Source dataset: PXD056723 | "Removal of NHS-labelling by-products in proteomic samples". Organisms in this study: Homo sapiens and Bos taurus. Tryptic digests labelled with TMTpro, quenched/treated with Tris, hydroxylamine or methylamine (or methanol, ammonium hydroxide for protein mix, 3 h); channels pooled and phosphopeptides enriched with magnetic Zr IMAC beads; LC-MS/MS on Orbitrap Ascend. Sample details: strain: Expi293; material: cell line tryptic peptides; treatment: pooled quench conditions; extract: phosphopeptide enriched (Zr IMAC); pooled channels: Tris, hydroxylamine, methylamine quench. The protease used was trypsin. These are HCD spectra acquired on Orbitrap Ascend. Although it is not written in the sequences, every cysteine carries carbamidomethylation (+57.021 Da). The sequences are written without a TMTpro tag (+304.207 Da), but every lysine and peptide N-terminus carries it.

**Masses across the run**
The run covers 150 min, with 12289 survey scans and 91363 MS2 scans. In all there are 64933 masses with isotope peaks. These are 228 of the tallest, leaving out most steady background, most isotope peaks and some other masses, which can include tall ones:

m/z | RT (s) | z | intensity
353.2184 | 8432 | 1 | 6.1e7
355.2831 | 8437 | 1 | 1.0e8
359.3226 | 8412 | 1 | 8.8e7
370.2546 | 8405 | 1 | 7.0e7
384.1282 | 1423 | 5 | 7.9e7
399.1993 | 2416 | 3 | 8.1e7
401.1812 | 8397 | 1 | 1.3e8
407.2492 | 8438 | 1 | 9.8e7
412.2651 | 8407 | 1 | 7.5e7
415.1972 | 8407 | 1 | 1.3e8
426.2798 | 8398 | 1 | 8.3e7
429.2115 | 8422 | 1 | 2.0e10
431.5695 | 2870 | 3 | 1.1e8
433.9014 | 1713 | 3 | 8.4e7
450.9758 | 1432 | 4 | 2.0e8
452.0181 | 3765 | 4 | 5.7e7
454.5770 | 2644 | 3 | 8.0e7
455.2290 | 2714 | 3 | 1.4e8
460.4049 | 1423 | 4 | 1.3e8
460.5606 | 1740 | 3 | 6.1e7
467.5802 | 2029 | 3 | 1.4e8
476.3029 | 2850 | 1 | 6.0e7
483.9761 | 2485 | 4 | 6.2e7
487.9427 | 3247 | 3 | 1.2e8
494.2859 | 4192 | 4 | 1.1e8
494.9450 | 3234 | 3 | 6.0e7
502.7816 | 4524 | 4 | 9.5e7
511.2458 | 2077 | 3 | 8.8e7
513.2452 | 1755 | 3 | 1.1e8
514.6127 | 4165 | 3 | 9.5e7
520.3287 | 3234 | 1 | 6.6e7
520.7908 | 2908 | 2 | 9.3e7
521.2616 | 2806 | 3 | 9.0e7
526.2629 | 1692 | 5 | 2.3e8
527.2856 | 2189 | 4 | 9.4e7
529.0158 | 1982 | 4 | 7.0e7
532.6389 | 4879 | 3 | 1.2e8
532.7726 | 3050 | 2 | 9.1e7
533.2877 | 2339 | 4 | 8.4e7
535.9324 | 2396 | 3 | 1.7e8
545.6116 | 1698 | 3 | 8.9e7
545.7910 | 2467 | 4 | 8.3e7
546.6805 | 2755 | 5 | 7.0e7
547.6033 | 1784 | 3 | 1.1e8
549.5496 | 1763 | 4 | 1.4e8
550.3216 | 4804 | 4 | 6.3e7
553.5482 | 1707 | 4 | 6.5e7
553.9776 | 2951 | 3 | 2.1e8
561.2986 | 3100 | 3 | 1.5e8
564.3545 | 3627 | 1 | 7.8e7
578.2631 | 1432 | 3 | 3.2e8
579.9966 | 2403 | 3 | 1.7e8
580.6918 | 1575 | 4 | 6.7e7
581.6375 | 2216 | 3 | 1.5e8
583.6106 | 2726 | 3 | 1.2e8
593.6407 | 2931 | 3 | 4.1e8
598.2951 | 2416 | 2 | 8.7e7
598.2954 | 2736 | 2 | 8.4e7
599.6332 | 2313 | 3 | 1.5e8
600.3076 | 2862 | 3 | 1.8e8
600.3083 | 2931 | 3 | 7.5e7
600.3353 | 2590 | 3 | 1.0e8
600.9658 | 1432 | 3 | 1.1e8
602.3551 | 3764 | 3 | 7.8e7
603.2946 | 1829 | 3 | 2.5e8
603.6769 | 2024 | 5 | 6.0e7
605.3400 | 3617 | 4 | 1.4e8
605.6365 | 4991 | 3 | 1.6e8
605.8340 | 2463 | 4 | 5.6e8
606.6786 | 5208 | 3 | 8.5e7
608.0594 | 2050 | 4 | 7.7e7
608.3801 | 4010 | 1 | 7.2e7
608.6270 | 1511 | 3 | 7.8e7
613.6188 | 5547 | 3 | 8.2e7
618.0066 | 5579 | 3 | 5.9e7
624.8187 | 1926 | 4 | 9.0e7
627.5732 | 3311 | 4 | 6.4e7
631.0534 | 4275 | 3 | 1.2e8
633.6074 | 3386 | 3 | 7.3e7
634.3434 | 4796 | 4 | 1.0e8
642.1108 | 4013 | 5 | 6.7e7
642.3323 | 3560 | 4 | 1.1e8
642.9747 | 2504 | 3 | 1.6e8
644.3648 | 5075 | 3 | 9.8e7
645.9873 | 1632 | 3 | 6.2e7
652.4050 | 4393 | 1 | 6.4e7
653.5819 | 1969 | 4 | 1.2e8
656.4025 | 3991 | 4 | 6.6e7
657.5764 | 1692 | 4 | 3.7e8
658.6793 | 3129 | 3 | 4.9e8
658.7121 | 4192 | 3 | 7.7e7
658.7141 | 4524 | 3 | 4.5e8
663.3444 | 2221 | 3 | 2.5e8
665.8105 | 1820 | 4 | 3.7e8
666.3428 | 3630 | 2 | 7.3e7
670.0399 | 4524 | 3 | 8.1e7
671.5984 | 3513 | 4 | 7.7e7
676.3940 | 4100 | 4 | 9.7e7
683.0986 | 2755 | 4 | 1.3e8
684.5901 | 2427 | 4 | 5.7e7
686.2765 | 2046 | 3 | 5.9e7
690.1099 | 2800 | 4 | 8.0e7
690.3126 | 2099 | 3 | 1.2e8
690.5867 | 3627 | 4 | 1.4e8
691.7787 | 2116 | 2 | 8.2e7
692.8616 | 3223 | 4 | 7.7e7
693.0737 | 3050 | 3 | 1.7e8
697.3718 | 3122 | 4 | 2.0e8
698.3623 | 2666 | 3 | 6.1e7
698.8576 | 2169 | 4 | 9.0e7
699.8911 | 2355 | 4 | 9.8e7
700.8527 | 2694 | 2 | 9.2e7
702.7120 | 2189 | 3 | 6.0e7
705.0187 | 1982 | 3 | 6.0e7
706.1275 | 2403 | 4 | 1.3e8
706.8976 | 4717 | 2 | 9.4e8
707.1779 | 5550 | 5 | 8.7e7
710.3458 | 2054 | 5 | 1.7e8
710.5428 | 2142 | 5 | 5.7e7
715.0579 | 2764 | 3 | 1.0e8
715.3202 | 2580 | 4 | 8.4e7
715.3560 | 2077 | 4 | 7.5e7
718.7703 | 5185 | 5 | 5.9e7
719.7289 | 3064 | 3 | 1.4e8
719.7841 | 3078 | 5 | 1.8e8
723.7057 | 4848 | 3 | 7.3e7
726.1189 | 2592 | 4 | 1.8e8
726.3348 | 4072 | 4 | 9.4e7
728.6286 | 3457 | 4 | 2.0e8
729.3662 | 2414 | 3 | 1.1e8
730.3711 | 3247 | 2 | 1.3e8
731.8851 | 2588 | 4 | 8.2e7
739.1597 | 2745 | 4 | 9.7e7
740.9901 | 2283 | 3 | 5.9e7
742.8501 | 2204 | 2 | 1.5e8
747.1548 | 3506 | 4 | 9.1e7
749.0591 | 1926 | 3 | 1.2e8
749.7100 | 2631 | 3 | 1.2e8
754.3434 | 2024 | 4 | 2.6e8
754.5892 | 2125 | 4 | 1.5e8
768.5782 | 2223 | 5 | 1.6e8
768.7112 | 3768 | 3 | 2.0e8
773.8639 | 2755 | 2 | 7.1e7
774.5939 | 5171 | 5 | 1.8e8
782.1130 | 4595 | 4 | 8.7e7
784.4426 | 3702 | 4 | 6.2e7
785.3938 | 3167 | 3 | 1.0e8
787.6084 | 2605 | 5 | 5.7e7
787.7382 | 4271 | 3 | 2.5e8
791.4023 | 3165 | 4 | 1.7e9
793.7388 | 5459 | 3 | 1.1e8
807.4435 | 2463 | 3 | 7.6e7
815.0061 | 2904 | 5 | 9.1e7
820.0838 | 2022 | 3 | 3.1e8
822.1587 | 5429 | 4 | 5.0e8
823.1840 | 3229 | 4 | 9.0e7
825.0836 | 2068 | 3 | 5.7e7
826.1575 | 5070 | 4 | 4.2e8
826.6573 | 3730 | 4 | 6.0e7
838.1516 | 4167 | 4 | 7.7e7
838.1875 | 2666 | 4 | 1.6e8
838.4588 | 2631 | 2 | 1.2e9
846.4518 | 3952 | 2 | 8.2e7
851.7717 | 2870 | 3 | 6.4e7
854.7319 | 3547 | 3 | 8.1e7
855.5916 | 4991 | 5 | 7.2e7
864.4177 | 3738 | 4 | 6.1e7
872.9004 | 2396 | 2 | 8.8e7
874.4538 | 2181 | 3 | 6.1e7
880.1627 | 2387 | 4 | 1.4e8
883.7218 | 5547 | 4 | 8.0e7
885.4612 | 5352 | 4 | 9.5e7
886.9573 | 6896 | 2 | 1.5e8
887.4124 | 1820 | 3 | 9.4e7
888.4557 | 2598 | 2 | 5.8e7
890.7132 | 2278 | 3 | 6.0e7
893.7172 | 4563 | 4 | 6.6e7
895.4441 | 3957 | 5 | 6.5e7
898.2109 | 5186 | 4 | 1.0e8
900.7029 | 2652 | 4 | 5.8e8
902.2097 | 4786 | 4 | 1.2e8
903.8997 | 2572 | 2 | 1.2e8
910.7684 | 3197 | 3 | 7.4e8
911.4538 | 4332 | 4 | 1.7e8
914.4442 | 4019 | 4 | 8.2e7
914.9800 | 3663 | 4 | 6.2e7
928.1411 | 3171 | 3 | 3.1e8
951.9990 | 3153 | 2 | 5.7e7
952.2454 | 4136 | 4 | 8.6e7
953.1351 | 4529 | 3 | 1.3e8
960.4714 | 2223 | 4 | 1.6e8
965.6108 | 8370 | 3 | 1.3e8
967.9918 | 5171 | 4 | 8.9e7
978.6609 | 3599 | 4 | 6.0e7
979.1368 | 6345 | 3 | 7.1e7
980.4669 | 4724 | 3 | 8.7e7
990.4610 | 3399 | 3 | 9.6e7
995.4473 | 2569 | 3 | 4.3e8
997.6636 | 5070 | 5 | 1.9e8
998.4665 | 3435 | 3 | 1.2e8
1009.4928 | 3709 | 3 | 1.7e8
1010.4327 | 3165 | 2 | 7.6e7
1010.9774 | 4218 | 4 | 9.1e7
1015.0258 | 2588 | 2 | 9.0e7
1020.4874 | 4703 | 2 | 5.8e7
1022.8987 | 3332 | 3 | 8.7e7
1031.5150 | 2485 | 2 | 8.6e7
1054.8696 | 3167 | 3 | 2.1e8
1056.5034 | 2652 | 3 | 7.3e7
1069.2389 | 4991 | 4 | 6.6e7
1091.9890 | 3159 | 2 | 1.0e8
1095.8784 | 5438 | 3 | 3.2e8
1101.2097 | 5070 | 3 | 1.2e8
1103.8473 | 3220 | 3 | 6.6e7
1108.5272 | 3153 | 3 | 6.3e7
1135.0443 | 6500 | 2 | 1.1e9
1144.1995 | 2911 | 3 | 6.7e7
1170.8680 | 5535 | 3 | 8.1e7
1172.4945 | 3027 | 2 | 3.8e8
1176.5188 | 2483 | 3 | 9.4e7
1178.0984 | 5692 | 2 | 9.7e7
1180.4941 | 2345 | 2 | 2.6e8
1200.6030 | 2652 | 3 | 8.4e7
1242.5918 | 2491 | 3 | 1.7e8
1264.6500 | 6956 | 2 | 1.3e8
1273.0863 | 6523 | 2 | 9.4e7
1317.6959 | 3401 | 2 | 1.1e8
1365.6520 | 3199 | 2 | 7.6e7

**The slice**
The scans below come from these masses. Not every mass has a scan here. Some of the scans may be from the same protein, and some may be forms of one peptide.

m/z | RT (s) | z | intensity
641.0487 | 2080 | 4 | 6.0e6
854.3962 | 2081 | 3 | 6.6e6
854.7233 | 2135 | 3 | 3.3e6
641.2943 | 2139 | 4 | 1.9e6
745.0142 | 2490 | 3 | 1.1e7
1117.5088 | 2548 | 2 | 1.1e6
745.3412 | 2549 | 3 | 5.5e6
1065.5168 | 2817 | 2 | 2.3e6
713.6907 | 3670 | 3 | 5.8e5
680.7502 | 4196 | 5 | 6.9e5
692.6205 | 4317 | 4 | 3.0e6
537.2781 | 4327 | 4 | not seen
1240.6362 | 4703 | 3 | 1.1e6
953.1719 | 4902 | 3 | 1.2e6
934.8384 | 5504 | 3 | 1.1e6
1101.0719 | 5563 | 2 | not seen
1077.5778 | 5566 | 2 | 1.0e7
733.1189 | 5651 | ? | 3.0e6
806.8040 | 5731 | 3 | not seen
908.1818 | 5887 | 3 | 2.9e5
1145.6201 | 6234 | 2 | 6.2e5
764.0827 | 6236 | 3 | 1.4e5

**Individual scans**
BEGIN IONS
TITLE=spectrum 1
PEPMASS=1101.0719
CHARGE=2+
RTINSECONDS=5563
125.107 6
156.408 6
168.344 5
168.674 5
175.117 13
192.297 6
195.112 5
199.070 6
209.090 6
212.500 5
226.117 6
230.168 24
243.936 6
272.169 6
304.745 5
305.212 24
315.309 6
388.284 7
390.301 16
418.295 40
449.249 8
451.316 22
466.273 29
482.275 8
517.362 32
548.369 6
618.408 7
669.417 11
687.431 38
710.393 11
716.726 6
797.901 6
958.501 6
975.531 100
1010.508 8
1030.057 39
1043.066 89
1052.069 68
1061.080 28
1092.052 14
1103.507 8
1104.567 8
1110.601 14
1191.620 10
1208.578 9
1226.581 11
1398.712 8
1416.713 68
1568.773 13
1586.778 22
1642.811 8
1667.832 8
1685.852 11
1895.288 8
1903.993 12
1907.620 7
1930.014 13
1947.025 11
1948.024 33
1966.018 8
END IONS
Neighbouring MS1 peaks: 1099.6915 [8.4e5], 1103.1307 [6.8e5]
Assignments: 175.117 y1, 195.112 internal PP, 226.117 internal PQ, 272.169 y2, 305.212 intact tag, 390.301 a1, 418.295 b1, 449.249 y4-NH3, 466.273 y4, 517.362 b2, 618.408 b3, 687.431 b4-H3PO4, 710.393 y6, 958.501 y9-NH3, 975.531 y9, 1010.508 b6, 1052.069 p-H3PO4++, 1092.052 p-H2O++, 1104.567 y10, 1208.578 b8-H2O, 1226.581 b8, 1398.712 y13-H2O, 1416.713 y13, 1586.778 y15-H3PO4, 1685.852 y16-H3PO4
ID: LVTS[Phospho]PQSEPPAPFPPPR
How sure: high, 90%
Source protein: Inactive tyrosine-protein kinase PEAK1 (PEAK1, Q9H792)

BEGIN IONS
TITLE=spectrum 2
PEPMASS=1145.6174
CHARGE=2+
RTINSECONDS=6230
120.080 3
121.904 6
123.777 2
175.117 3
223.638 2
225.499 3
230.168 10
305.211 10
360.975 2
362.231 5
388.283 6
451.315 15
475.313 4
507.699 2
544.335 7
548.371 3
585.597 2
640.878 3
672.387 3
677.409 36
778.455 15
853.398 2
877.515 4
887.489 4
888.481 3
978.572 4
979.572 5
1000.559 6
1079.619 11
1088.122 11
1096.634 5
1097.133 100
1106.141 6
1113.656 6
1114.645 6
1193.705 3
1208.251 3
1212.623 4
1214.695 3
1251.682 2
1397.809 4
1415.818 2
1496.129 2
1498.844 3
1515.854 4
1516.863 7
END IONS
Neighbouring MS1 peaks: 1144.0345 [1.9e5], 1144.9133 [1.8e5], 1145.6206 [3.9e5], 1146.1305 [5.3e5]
Assignments: 305.211 intact tag, 362.231 b1, 451.315 y1, 475.313 b2, 544.335 b3-H3PO4, 672.387 b4-H3PO4, 677.409 y3, 778.455 y4, 853.398 b5-H2O, 877.515 y5, 887.489 b6-H3PO4, 978.572 y6, 1000.559 b7-H3PO4, 1079.619 y7, 1096.634 p-H3PO4++, 1113.656 b8-H3PO4, 1214.695 b9-H3PO4, 1515.854 b12-H3PO4, 1516.863 b12-H3PO4 isotope
ID: GIS[Phospho]QTNLITTVTPEK
How sure: very high, 98%
Source protein: Band 4.1-like protein 3 (EPB41L3, Q9Y2J2)

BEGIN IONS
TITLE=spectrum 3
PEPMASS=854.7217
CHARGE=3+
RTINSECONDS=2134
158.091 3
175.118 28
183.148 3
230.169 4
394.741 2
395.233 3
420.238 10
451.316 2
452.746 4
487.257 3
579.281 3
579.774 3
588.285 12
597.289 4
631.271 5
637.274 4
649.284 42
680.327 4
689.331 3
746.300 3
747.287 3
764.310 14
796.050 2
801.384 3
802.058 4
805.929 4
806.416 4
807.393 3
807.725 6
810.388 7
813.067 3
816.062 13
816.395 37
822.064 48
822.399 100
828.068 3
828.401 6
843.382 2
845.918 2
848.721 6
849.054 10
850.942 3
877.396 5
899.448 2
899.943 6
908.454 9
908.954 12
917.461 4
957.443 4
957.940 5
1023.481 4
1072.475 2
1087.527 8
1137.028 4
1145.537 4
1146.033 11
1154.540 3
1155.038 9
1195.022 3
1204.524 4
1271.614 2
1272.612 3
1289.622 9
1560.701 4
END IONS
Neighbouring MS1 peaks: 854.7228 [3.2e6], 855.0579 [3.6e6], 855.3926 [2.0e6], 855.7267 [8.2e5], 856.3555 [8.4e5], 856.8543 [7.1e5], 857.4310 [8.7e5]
Assignments: 158.091 y1-NH3, 175.118 y1, 395.233 b4++, 420.238 b1, 452.746 b5++, 487.257 b6-H3PO4++, 588.285 b8-H3PO4++, 631.271 y6-H2O, 637.274 b8++, 649.284 y6, 689.331 b10-H3PO4++, 746.300 y7-H2O, 747.287 y7-NH3, 764.310 y7, 822.064 p-H3PO4+++, 822.399 p-H3PO4+++ isotope, 843.382 b12++, 848.721 p-H2O+++, 849.054 p-NH3+++, 850.942 b13-H3PO4++, 877.396 y8, 908.454 b14-H3PO4++, 908.954 b14-H3PO4++ isotope, 957.443 b14++, 957.940 b14++ isotope, 1087.527 y10, 1145.537 b19-H3PO4++, 1146.033 b19-H3PO4++ isotope, 1271.614 y12-H2O, 1272.612 y12-H2O isotope, 1289.622 y12, 1560.701 y15-H3PO4
ID: DGRRDS[Phospho]SDTTPLLN[Deamidated]GSSQDR
How sure: high, 90%
Source protein: Golgi SNAP receptor complex member 1 (GOSR1, A0AAA9S3D1, Bos taurus)

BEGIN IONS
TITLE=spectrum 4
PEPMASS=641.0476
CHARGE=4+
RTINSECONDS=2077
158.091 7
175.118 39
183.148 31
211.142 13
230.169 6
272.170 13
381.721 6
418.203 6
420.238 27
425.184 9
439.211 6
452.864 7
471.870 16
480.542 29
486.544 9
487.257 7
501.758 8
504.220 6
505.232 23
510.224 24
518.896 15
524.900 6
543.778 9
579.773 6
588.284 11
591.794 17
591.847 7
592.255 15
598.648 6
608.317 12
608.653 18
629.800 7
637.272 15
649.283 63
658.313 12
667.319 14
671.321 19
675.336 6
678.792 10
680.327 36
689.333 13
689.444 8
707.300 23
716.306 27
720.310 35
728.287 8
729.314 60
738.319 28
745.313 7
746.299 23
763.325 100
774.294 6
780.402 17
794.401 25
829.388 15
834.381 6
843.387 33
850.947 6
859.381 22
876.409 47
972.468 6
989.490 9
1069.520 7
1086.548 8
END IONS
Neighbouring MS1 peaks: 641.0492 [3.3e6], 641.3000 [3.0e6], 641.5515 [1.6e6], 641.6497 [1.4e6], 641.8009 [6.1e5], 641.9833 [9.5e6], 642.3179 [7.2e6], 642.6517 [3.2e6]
Relative to scan 3, the neutral mass is about 0.98 Da lighter. Recurring here: that scan's b1, b8++, b12++, y1 and y6. Moved by the same mass: that scan's y7 to 763.325, y8 to 876.409, y10 to 1086.548.
Assignments: 158.091 y1-NH3, 175.118 y1, 183.148 internal PL-CO, 211.142 internal PL, 418.203 y3, 420.238 b1, 425.184 b8+++, 487.257 b6-H3PO4++, 505.232 y4, 524.900 b11+++, 543.778 y10++, 588.284 b8-H3PO4++, 637.272 b8++, 649.283 y6, 678.792 b9-H2O++, 689.333 b10-H3PO4++, 729.314 b10-H2O++, 738.319 b10++, 745.313 y7-H2O, 746.299 y7-NH3, 763.325 y7, 794.401 b12-H3PO4++, 834.381 b12-H2O++, 843.387 b12++, 850.947 b13-H3PO4++, 859.381 y8-NH3, 876.409 y8, 972.468 y9-NH3, 989.490 y9, 1069.520 y10-NH3, 1086.548 y10
ID: DGRRDS[Phospho]SDTTPLLNGSSQDR
How sure: high, 95%
Close rivals: DGRRDSS[Phospho]DTTPLLNGSSQDR, very low, 5%
Localization is not certain.
Source protein: Golgi SNAP receptor complex member 1 (GOSR1, A0AAA9S3D1, Bos taurus)

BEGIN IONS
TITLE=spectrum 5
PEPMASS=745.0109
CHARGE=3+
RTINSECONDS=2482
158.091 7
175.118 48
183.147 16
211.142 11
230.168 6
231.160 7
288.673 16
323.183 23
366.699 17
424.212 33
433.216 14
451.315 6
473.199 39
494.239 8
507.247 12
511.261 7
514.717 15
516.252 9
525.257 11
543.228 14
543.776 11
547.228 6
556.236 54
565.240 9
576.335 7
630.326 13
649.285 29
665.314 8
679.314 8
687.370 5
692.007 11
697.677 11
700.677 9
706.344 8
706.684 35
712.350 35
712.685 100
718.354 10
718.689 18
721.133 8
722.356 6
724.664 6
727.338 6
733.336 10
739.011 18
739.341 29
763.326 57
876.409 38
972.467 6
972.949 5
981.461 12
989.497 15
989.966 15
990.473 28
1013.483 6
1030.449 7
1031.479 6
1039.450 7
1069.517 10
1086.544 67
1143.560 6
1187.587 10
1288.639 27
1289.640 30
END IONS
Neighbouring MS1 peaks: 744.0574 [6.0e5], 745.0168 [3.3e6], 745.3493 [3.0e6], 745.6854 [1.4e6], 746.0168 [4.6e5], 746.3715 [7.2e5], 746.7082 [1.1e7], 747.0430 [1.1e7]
Against scan 4, the neutral mass is about 328.15 Da lighter. The peaks in common include that scan's y1, y6, y7, y8, y9, y10 and y10++. Moved by the same mass, divided by the ion's charge: scan 4's b8++ to 473.199 (b5++ here), b12++ to 679.314 (b9++ here).
Assignments: 158.091 y1-NH3, 175.118 y1, 183.147 internal PL-CO, 211.142 internal PL, 231.160 b1++, 288.673 b2++, 323.183 b3-H3PO4++, 366.699 b4-H3PO4++, 424.212 b5-H3PO4++, 473.199 b5++, 514.717 b6-H2O++, 525.257 b7-H3PO4++, 543.776 y10++, 565.240 b7-H2O++, 576.335 b2, 630.326 b9-H3PO4++, 649.285 y6, 679.314 b9++, 712.350 p-H3PO4+++, 727.338 b10-NH3++, 739.011 p-H2O+++, 739.341 p-NH3+++, 763.326 y7, 876.409 y8, 972.467 y9-NH3, 989.497 y9, 1069.517 y10-NH3, 1086.544 y10, 1187.587 y11, 1288.639 y12, 1289.640 y12 isotope
ID: RDS[Phospho]SDTTPLLNGSSQDR
How sure: high, 90%
Close rivals: RDSS[Phospho]DTTPLLNGSSQDR, very low, 10%
Localization is not certain.
Source protein: Golgi SNAP receptor complex member 1 (GOSR1, A0AAA9S3D1, Bos taurus)

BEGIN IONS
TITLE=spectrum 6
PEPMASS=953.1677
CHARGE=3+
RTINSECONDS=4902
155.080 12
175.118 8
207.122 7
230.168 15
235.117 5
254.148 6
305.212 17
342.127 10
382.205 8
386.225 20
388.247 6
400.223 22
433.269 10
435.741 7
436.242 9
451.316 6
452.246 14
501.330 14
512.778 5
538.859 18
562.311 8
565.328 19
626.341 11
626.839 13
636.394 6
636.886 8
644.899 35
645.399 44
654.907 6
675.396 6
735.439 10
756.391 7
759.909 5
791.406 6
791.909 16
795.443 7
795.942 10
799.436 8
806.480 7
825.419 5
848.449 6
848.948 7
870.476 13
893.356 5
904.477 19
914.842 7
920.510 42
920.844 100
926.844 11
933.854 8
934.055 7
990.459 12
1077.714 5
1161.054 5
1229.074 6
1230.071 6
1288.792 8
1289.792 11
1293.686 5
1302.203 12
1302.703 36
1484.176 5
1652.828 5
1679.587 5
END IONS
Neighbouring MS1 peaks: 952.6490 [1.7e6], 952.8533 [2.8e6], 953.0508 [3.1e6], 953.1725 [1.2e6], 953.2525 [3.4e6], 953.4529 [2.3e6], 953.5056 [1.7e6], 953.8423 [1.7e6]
Assignments: 305.212 intact tag, 433.269 b1, 451.316 y1, 654.907 y6-H2O++, 675.396 b3, 920.510 p-H3PO4+++, 920.844 p-H3PO4+++ isotope
ID: QLEY[Phospho]QQLEDDKLSQK
How sure: low, 45%
Close rivals: QLEYQQLEDDKLS[Phospho]QK, very low, 15%; other, low, 40%
Localization is not certain.
Source protein: Band 4.1-like protein 3 (EPB41L3, Q9Y2J2), if the peptide is right

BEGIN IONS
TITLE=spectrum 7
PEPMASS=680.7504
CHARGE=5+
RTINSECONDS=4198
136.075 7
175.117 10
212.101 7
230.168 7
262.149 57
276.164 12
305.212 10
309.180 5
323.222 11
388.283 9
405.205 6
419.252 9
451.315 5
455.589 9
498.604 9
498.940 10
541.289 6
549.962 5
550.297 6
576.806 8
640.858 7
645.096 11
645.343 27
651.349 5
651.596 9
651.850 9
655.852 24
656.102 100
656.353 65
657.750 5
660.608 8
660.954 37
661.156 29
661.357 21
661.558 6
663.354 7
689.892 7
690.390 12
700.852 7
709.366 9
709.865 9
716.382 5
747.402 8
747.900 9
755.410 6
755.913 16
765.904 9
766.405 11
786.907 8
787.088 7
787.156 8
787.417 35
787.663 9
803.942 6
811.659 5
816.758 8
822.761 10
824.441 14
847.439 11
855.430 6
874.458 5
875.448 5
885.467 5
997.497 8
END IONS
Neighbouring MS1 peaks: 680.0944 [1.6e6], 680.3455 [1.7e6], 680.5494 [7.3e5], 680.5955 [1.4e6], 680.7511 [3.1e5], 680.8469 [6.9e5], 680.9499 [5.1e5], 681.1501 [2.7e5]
Assignments: 136.075 immonium Y, 175.117 y1, 276.164 y2, 305.212 intact tag, 405.205 y3, 419.252 b1, 541.289 y6++, 576.806 y7++, 645.343 y8++, 700.852 y9-NH3++, 709.366 y9++, 709.865 y9++ isotope, 716.382 b4-H3PO4, 747.402 b8-H3PO4++, 747.900 b8-H3PO4++ isotope, 765.904 y10++, 766.405 y10++ isotope, 803.942 b9-H3PO4++, 847.439 y11++, 885.467 b10-H3PO4++
ID: NLS[Phospho]DSEKELYIQHAKEDETR with an M+2 precursor
How sure: moderate, 70%
Close rivals: NLSDS[Phospho]EKELYIQHAKEDETR with an M+2 precursor, very low, 30%
Localization is not certain.
Source protein: Transcription factor A, mitochondrial (TFAM, Q00059)

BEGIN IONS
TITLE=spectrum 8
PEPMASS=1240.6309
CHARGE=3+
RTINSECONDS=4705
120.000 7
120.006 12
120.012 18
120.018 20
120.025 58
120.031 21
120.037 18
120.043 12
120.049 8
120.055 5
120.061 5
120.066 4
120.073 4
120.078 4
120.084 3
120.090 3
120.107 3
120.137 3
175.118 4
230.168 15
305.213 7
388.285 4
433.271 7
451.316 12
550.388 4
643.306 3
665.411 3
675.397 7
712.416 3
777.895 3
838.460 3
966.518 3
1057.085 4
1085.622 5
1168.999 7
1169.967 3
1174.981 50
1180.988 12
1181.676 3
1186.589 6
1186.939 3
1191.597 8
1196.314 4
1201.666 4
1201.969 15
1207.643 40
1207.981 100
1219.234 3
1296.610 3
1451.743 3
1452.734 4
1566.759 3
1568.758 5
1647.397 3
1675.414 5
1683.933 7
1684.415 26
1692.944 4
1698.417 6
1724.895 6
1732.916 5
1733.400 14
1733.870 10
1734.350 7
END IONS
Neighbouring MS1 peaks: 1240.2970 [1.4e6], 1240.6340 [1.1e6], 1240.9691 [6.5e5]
Assignments: 305.213 intact tag, 433.271 b1, 451.316 y1, 675.397 b3, 712.416 y4, 838.460 b4, 966.518 b5, 1191.597 y12++, 1207.643 b7, 1451.743 b9, 1452.734 b9 isotope, 1566.759 b10
ID: QLEYQQLEDDKLS[Phospho]QKS[Phospho]SSSK with an M+2 precursor
How sure: low, 50%
Close rivals: QLEYQQLEDDKLSQKS[Phospho]SSS[Phospho]K with an M+2 precursor, very low, 5%; QLEYQQLEDDKLS[Phospho]QKSSSS[Phospho]K with an M+2 precursor, very low, 5%; QLEYQQLEDDKLSQKSS[Phospho]SS[Phospho]K with an M+2 precursor, very low, 5%; other, very low, 35%
Localization is not certain.
Source protein: Band 4.1-like protein 3 (EPB41L3, Q9Y2J2), if the peptide is right

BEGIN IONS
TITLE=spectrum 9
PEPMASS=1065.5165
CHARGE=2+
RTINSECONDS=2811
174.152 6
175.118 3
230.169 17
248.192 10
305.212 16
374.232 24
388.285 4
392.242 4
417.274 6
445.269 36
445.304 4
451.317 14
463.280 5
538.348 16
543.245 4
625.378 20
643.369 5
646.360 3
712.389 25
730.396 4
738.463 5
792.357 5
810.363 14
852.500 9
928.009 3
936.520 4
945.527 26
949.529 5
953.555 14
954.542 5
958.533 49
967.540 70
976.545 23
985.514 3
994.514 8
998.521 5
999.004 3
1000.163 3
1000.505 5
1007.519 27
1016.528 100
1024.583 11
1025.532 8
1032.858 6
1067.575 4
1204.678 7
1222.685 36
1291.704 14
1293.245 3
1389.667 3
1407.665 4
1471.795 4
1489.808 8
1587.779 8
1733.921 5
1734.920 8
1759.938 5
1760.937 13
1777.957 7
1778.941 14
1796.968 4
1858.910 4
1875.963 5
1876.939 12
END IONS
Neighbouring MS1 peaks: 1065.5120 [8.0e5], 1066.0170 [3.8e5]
Assignments: 305.212 intact tag, 445.269 b2-H3PO4, 451.317 y1, 538.348 y2, 543.245 b2, 625.378 y3, 643.369 b4-H3PO4, 646.360 y10-H3PO4++, 738.463 y4, 810.363 b5-H3PO4, 852.500 y5, 936.520 y6-NH3, 953.555 y6, 1016.528 p-H3PO4++, 1024.583 y7, 1204.678 y9-H2O, 1222.685 y9, 1291.704 y10-H3PO4, 1407.665 b11-H3PO4, 1489.808 y12-H3PO4, 1587.779 y12
ID: S[Phospho]APTS[Phospho]PTATNISSK
How sure: very high, 98%
Source protein: Inactive tyrosine-protein kinase PEAK1 (PEAK1, Q9H792)

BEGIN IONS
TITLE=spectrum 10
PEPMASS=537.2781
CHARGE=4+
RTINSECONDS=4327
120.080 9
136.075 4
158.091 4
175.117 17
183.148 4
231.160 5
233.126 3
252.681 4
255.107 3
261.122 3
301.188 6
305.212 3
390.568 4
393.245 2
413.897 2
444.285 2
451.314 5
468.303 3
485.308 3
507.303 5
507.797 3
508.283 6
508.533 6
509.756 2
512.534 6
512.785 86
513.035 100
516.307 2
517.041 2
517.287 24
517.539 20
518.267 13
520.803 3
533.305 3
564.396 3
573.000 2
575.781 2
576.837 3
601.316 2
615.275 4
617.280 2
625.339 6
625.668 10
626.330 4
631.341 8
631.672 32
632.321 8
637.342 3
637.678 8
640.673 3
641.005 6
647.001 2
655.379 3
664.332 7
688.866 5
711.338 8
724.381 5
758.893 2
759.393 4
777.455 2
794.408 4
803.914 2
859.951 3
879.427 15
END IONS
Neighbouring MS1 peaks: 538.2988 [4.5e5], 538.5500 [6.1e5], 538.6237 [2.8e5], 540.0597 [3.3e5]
Assignments: 120.080 immonium F, 136.075 immonium Y, 158.091 y1-NH3, 175.117 y1, 231.160 b1++, 301.188 b3-H3PO4++, 305.212 intact tag, 393.245 b5-H3PO4++, 507.303 b7-H3PO4++, 509.756 y8-NH3++, 512.785 p-H3PO4++++, 513.035 p-H3PO4++++ isotope, 518.267 y8++, 575.781 y9++, 625.339 b8-H2O++, 632.321 y10++, 688.866 y11++, 711.338 y5, 724.381 y12++, 758.893 y13-H3PO4++, 759.393 y13-H3PO4++ isotope, 794.408 y14-H3PO4++, 879.427 y7
ID: RAS[Phospho]ALIDRPAPYFER
How sure: very high, 99%
Source protein: Band 4.1-like protein 3 (EPB41L3, Q9Y2J2)

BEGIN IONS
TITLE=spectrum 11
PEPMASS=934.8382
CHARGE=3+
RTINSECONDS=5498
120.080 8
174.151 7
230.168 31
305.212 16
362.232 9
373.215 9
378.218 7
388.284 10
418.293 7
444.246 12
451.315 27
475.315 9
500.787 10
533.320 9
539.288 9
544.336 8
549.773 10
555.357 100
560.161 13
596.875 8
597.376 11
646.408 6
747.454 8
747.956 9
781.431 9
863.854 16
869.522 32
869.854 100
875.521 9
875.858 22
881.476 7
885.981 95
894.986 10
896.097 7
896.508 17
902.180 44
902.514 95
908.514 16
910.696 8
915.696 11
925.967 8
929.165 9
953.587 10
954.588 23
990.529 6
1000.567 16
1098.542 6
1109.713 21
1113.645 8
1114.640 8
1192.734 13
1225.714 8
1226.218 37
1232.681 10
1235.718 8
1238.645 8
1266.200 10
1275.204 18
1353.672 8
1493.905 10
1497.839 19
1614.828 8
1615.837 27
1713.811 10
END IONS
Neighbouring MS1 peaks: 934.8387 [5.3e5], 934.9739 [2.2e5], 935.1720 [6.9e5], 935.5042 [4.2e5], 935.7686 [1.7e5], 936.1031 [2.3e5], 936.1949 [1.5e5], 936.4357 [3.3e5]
Relative to scan 2, the neutral mass is about 512.27 Da heavier. The peaks in common include scan 2's b1, b2 and y1.
Assignments: 305.212 intact tag, 362.232 b1, 451.315 y1, 475.315 b2, 544.336 b3-H3PO4, 555.357 y4++, 596.875 y5-H3PO4++, 597.376 y5-H3PO4++ isotope, 646.408 y6-H3PO4++, 747.454 y8-H3PO4++, 747.956 y8-H3PO4++ isotope, 902.180 p-H3PO4+++, 902.514 p-H3PO4+++ isotope, 929.165 p-NH3+++, 1000.567 b7-H3PO4, 1098.542 b7, 1109.713 y4, 1113.645 b8-H3PO4, 1114.640 b8-H3PO4 isotope, 1192.734 y5-H3PO4, 1493.905 y8-H3PO4
ID: GIS[Phospho]QTNLITTVT[Phospho]PEKK
How sure: moderate, 75%
Close rivals: GISQT[Phospho]NLITTVT[Phospho]PEKK, very low, 25%
Localization is not certain.
Source protein: Band 4.1-like protein 3 (EPB41L3, Q9Y2J2)

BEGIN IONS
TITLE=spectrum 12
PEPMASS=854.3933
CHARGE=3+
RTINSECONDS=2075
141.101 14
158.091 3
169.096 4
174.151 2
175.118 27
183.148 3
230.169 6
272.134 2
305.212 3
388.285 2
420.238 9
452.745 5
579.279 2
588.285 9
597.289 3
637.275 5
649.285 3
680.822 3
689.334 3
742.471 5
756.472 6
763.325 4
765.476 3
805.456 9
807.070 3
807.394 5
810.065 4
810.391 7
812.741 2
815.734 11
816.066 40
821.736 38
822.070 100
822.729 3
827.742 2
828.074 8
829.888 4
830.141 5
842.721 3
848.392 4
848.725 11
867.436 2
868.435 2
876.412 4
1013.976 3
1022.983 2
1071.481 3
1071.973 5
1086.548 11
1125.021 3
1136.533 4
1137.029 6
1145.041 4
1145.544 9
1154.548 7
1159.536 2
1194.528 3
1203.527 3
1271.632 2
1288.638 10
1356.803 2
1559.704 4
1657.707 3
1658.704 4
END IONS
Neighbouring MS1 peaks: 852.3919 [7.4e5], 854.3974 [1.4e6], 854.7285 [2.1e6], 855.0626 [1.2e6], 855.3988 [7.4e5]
Same neutral mass as scan 4, in a different charge state and at about the same time. Recurring here: that scan's b1, b8++, y1, y6, y7, y8 and y10.
Assignments: 158.091 y1-NH3, 175.118 y1, 272.134 y2-H2O, 305.212 intact tag, 420.238 b1, 452.745 b5++, 588.285 b8-H3PO4++, 637.275 b8++, 649.285 y6, 689.334 b10-H3PO4++, 763.325 y7, 821.736 p-H3PO4+++, 822.070 p-H3PO4+++ isotope, 848.392 p-H2O+++, 848.725 p-NH3+++, 876.412 y8, 1071.481 b6, 1086.548 y10, 1136.533 b18++, 1137.029 b18++ isotope, 1145.041 b19-H3PO4++, 1145.544 b19-H3PO4++ isotope, 1288.638 y12, 1559.704 y15-H3PO4, 1657.707 y15, 1658.704 y15 isotope
ID: DGRRDS[Phospho]SDTTPLLNGSSQDR
How sure: moderate, 70%
Close rivals: DGRRDSS[Phospho]DTTPLLNGSSQDR, very low, 30%
Localization is not certain.
Source protein: Golgi SNAP receptor complex member 1 (GOSR1, A0AAA9S3D1, Bos taurus)

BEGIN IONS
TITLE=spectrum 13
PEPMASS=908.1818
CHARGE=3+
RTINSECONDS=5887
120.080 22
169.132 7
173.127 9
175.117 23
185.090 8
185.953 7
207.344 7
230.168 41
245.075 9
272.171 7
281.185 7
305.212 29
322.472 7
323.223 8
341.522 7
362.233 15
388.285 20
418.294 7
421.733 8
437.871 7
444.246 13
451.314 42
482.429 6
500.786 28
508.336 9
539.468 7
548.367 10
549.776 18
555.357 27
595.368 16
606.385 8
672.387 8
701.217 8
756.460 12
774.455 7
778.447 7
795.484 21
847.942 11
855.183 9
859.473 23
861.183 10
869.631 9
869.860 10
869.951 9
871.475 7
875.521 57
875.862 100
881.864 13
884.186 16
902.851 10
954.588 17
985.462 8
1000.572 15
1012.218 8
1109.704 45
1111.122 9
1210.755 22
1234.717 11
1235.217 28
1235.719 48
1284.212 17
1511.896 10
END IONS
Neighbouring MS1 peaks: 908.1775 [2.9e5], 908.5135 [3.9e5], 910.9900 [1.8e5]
Compared with scan 2, this peptide measures about 432.30 Da heavier. Recurring here: that scan's b1 and y1. Shifted by that mass: scan 2's y3 to 1109.704 (y4 here), y4 to 1210.755 (y5 here).
Assignments: 305.212 intact tag, 362.233 b1, 451.314 y1, 555.357 y4++, 672.387 b4-H3PO4, 756.460 y8++, 875.521 p-H3PO4+++, 875.862 p-H3PO4+++ isotope, 985.462 b6, 1000.572 b7-H3PO4, 1109.704 y4, 1210.755 y5
ID: GIS[Phospho]QTNLITTVTPEKK
How sure: moderate, 70%
Close rivals: GISQT[Phospho]NLITTVTPEKK, very low, 25%
Localization is not certain.
Source protein: Band 4.1-like protein 3 (EPB41L3, Q9Y2J2)

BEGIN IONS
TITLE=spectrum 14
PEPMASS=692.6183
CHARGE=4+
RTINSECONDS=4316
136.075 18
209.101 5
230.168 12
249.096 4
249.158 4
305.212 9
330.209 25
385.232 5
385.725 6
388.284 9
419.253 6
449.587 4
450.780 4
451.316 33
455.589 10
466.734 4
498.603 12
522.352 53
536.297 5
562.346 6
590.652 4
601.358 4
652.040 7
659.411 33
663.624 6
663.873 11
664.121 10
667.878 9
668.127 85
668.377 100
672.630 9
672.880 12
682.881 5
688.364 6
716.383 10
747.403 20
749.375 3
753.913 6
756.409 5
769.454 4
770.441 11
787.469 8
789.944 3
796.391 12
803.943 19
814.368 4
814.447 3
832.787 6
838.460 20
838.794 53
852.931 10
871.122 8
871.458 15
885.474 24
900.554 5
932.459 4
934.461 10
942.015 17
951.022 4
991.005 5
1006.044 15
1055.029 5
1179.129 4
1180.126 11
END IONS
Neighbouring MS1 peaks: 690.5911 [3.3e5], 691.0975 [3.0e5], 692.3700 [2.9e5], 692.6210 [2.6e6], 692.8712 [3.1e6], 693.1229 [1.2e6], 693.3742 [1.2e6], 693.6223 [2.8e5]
Assignments: 136.075 immonium Y, 209.101 internal HA, 305.212 intact tag, 330.209 y3++, 385.725 y4-NH3++, 419.253 b1, 450.780 y5++, 451.316 y1, 522.352 y2, 562.346 internal EK, 601.358 b3-H3PO4, 652.040 y11+++, 659.411 y3, 668.127 p-H3PO4++++, 668.377 p-H3PO4++++ isotope, 682.881 b7-H3PO4++, 688.364 p-NH3++++, 716.383 b4-H3PO4, 747.403 b8-H3PO4++, 749.375 b13+++, 769.454 y4-H2O, 770.441 y4-NH3, 787.469 y4, 796.391 b8++, 803.943 b9-H3PO4++, 852.931 b9++, 885.474 b10-H3PO4++, 900.554 y5, 932.459 b6-H3PO4, 934.461 b10++, 942.015 b11-H3PO4++, 991.005 b11++, 1006.044 b12-H3PO4++, 1055.029 b12++
ID: NLS[Phospho]DSEKELYIQHAK
How sure: moderate, 80%
Close rivals: NLSDS[Phospho]EKELYIQHAK, very low, 15%
Localization is not certain.
Source protein: Transcription factor A, mitochondrial (TFAM, Q00059)

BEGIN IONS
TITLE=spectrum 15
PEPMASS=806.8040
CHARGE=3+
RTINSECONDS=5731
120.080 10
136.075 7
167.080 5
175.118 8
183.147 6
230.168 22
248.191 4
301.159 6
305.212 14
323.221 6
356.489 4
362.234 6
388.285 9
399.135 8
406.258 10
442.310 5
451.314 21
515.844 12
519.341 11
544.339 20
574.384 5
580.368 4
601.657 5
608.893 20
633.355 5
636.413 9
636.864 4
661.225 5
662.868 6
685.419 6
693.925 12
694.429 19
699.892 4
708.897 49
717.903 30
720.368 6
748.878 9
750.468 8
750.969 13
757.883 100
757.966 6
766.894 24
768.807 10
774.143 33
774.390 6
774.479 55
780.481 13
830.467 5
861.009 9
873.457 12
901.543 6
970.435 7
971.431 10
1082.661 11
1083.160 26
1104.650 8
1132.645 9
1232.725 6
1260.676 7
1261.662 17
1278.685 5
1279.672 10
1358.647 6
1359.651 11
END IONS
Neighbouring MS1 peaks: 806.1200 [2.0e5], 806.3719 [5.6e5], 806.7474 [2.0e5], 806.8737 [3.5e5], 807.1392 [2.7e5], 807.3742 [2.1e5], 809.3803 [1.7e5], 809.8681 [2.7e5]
Assignments: 305.212 intact tag, 406.258 b1, 451.314 y1, 519.341 b2, 574.384 b5++, 608.893 b6-H3PO4++, 774.143 p-H3PO4+++, 774.479 p-H3PO4+++ isotope, 901.543 y11-H3PO4++, 1104.650 y7
ID: TIPVKS[Phospho]PNLSEIK
How sure: very high, 99%
Source protein: Inactive tyrosine-protein kinase PEAK1 (PEAK1, Q9H792)

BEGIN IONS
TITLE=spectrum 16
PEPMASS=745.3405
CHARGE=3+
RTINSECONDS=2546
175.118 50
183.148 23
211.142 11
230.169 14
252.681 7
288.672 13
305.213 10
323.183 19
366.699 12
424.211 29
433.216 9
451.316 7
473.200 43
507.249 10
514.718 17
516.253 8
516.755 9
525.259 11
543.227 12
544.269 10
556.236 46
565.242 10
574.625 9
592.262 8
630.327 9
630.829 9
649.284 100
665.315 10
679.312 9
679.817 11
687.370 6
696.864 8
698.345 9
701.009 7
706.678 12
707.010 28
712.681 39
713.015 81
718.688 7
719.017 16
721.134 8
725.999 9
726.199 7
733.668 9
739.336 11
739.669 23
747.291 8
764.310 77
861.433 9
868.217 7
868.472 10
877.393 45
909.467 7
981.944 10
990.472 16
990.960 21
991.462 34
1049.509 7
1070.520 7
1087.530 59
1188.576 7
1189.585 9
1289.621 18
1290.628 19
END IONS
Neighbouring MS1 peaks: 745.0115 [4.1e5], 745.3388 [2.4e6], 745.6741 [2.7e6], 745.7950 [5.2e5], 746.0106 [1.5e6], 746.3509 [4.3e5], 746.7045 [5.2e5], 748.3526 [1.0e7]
Compared with scan 5, this peptide measures about 0.99 Da heavier. Shared peaks include scan 5's b2++, b5++, b9++, y1 and y6. Moved by the same mass, divided by the ion's charge: that scan's y7 to 764.310, y8 to 877.393, y9 to 990.472, y10 to 1087.530, y10++ to 544.269.
Assignments: 175.118 y1, 183.148 internal PL-CO, 211.142 internal PL, 288.672 b2++, 305.213 intact tag, 323.183 b3-H3PO4++, 366.699 b4-H3PO4++, 424.211 b5-H3PO4++, 473.200 b5++, 514.718 b6-H2O++, 525.259 b7-H3PO4++, 544.269 y10++, 565.242 b7-H2O++, 592.262 y5, 630.327 b9-H3PO4++, 630.829 b9-H3PO4++ isotope, 649.284 y6, 679.312 b9++, 679.817 b9++ isotope, 712.681 p-H3PO4+++, 713.015 p-H3PO4+++ isotope, 739.336 p-H2O+++, 739.669 p-NH3+++, 747.291 y7-NH3, 764.310 y7, 877.393 y8, 990.472 y9, 1049.509 b7-H3PO4, 1087.530 y10, 1188.576 y11, 1189.585 y11 isotope, 1289.621 y12, 1290.628 y12 isotope
ID: RDS[Phospho]SDTTPLLN[Deamidated]GSSQDR
How sure: high, 90%
Source protein: Golgi SNAP receptor complex member 1 (GOSR1, A0AAA9S3D1, Bos taurus)

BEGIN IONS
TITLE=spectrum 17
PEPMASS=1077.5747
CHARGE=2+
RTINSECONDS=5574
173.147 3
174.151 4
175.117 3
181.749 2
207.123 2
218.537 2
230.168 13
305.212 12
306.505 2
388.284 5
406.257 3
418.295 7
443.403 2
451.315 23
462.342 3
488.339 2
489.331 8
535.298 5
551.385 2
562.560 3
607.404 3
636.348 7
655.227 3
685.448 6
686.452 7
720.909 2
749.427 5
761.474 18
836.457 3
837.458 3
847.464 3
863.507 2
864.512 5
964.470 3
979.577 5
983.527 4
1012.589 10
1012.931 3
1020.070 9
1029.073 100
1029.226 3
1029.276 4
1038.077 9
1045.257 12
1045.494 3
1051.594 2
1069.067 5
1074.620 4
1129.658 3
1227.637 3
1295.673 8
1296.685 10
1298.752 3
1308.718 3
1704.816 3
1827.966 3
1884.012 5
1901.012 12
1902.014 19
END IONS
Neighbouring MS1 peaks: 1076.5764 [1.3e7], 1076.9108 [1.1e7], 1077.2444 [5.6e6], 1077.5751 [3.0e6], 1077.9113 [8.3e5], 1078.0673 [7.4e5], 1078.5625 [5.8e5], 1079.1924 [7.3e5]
Assignments: 305.212 intact tag, 406.257 b1, 451.315 y1, 535.298 b2, 607.404 y3, 636.348 b3, 749.427 b4, 761.474 y5, 836.457 b5, 983.527 b6, 1295.673 b10-H3PO4, 1296.685 b10-H3PO4 isotope
ID: TETISFGSVS[Phospho]PGGVK
How sure: moderate, 75%
Close rivals: TETISFGS[Phospho]VSPGGVK, very low, 15%
Localization is not certain.
Source protein: Band 4.1-like protein 3 (EPB41L3, Q9Y2J2)

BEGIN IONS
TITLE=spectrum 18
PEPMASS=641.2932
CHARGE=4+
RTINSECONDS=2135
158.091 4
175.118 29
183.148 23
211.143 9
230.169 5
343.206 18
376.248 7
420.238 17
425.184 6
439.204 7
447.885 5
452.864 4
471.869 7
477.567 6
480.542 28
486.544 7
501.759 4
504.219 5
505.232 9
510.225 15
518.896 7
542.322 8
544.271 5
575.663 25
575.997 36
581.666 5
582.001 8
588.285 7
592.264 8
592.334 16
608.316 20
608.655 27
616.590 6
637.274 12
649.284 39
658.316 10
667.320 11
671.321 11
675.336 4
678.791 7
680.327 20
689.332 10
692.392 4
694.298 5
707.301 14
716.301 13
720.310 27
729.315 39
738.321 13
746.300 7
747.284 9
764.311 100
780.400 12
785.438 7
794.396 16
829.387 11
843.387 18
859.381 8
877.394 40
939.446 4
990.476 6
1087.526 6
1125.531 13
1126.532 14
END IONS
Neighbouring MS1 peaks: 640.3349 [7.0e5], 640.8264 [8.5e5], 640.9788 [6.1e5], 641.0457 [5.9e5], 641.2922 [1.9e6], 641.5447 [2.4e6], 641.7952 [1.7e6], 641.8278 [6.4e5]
Same neutral mass as scan 3, at another charge and at about the same time. Shared peaks include scan 3's b1, b8++, b12++, y1, y6, y7, y8 and y10.
Assignments: 158.091 y1-NH3, 175.118 y1, 183.148 internal PL-CO, 211.143 internal PL, 420.238 b1, 425.184 b8+++, 439.204 y8++, 505.232 y4, 544.271 y10++, 588.285 b8-H3PO4++, 592.264 y5, 637.274 b8++, 649.284 y6, 678.791 b9-H2O++, 689.332 b10-H3PO4++, 729.315 b10-H2O++, 738.321 b10++, 746.300 y7-H2O, 747.284 y7-NH3, 764.311 y7, 794.396 b12-H3PO4++, 843.387 b12++, 859.381 y8-H2O, 877.394 y8, 990.476 y9, 1087.526 y10
ID: DGRRDS[Phospho]SDTTPLLN[Deamidated]GSSQDR
How sure: high, 90%
Source protein: Golgi SNAP receptor complex member 1 (GOSR1, A0AAA9S3D1, Bos taurus)

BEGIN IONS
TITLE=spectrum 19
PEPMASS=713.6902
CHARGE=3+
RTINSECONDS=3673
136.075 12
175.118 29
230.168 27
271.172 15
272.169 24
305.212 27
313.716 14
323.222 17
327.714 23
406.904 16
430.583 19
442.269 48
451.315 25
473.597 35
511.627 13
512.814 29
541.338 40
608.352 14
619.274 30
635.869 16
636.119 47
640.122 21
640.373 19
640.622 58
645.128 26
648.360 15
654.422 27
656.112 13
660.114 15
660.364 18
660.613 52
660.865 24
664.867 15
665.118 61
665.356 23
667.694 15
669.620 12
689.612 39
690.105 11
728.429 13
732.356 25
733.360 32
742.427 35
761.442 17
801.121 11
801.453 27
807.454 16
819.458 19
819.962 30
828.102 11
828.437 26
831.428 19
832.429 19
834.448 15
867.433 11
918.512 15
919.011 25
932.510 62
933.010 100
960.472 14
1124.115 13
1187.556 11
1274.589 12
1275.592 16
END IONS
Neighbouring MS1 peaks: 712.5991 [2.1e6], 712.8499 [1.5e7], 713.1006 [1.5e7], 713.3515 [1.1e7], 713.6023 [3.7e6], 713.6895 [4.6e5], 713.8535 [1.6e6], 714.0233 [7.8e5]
Assignments: 175.118 y1, 271.172 b2++, 305.212 intact tag, 327.714 b3++, 442.269 b1, 541.338 b2, 619.274 y6, 654.422 b3, 732.356 y7, 831.428 y8, 832.429 y8 isotope, 960.472 y9, 1187.556 y12-H3PO4, 1274.589 y13-H3PO4, 1275.592 y13-H3PO4 isotope
ID: HVILSGS[Phospho]TEVISNEGGR
How sure: low, 45%
Close rivals: HVILSGST[Phospho]EVISNEGGR, very low, 30%; HVILS[Phospho]GSTEVISNEGGR, very low, 25%
Localization is not certain.
Source protein: Inactive tyrosine-protein kinase PEAK1 (PEAK1, Q9H792)

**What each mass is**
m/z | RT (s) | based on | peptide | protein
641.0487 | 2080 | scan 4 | DGRRDS[Phospho]SDTTPLLNGSSQDR (site uncertain) | GOSR1
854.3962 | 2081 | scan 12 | DGRRDS[Phospho]SDTTPLLNGSSQDR (site uncertain) | GOSR1
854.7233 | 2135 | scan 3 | DGRRDS[Phospho]SDTTPLLN[Deamidated]GSSQDR | GOSR1
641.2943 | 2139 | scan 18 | DGRRDS[Phospho]SDTTPLLN[Deamidated]GSSQDR | GOSR1
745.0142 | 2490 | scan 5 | RDS[Phospho]SDTTPLLNGSSQDR (site uncertain) | GOSR1
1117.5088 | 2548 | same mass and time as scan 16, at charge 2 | RDS[Phospho]SDTTPLLN[Deamidated]GSSQDR | GOSR1
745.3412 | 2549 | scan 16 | RDS[Phospho]SDTTPLLN[Deamidated]GSSQDR | GOSR1
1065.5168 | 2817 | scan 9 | S[Phospho]APTS[Phospho]PTATNISSK | PEAK1
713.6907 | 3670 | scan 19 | HVILSGS[Phospho]TEVISNEGGR (site uncertain) | PEAK1
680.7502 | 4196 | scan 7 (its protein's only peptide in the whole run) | NLS[Phospho]DSEKELYIQHAKEDETR with an M+2 precursor (site uncertain) | TFAM (rests on one peptide)
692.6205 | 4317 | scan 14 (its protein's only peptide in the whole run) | NLS[Phospho]DSEKELYIQHAK (site uncertain) | TFAM (rests on one peptide)
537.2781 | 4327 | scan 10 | RAS[Phospho]ALIDRPAPYFER | EPB41L3
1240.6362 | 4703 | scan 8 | QLEYQQLEDDKLS[Phospho]QKS[Phospho]SSSK with an M+2 precursor (only a guess) | EPB41L3, if the peptide is right
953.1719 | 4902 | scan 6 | QLEY[Phospho]QQLEDDKLSQK (only a guess) | EPB41L3, if the peptide is right
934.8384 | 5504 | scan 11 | GIS[Phospho]QTNLITTVT[Phospho]PEKK (site uncertain) | EPB41L3
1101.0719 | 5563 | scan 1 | LVTS[Phospho]PQSEPPAPFPPPR | PEAK1
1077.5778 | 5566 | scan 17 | TETISFGSVS[Phospho]PGGVK (site uncertain) | EPB41L3
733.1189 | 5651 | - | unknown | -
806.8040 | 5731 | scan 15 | TIPVKS[Phospho]PNLSEIK | PEAK1
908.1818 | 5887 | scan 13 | GIS[Phospho]QTNLITTVTPEKK (site uncertain) | EPB41L3
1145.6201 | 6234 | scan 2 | GIS[Phospho]QTNLITTVTPEK | EPB41L3
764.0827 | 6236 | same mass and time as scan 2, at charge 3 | GIS[Phospho]QTNLITTVTPEK | EPB41L3

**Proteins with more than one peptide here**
- Scans 1, 9, 15 and 19: 4 peptides of Inactive tyrosine-protein kinase PEAK1 (PEAK1, Q9H792). These scans cover residues 208-224, 568-594 and 858-874 of its 1746 residues.
- Scans 2, 10, 11, 13 and 17: 4 peptides of Band 4.1-like protein 3 (EPB41L3, Q9Y2J2). These scans cover residues 418-432, 458-473 and 953-967 of its 1087 residues. Scans 6 and 8 may belong here too.
- Scans 3, 4, 5, 12, 16 and 18: 2 peptides of Golgi SNAP receptor complex member 1 (GOSR1, A0AAA9S3D1, Bos taurus). These scans cover residues 44-63 of its 238 residues.
- Scans 7 and 14: 2 peptides of Transcription factor A, mitochondrial (TFAM, Q00059). These scans cover residues 191-210 of its 246 residues.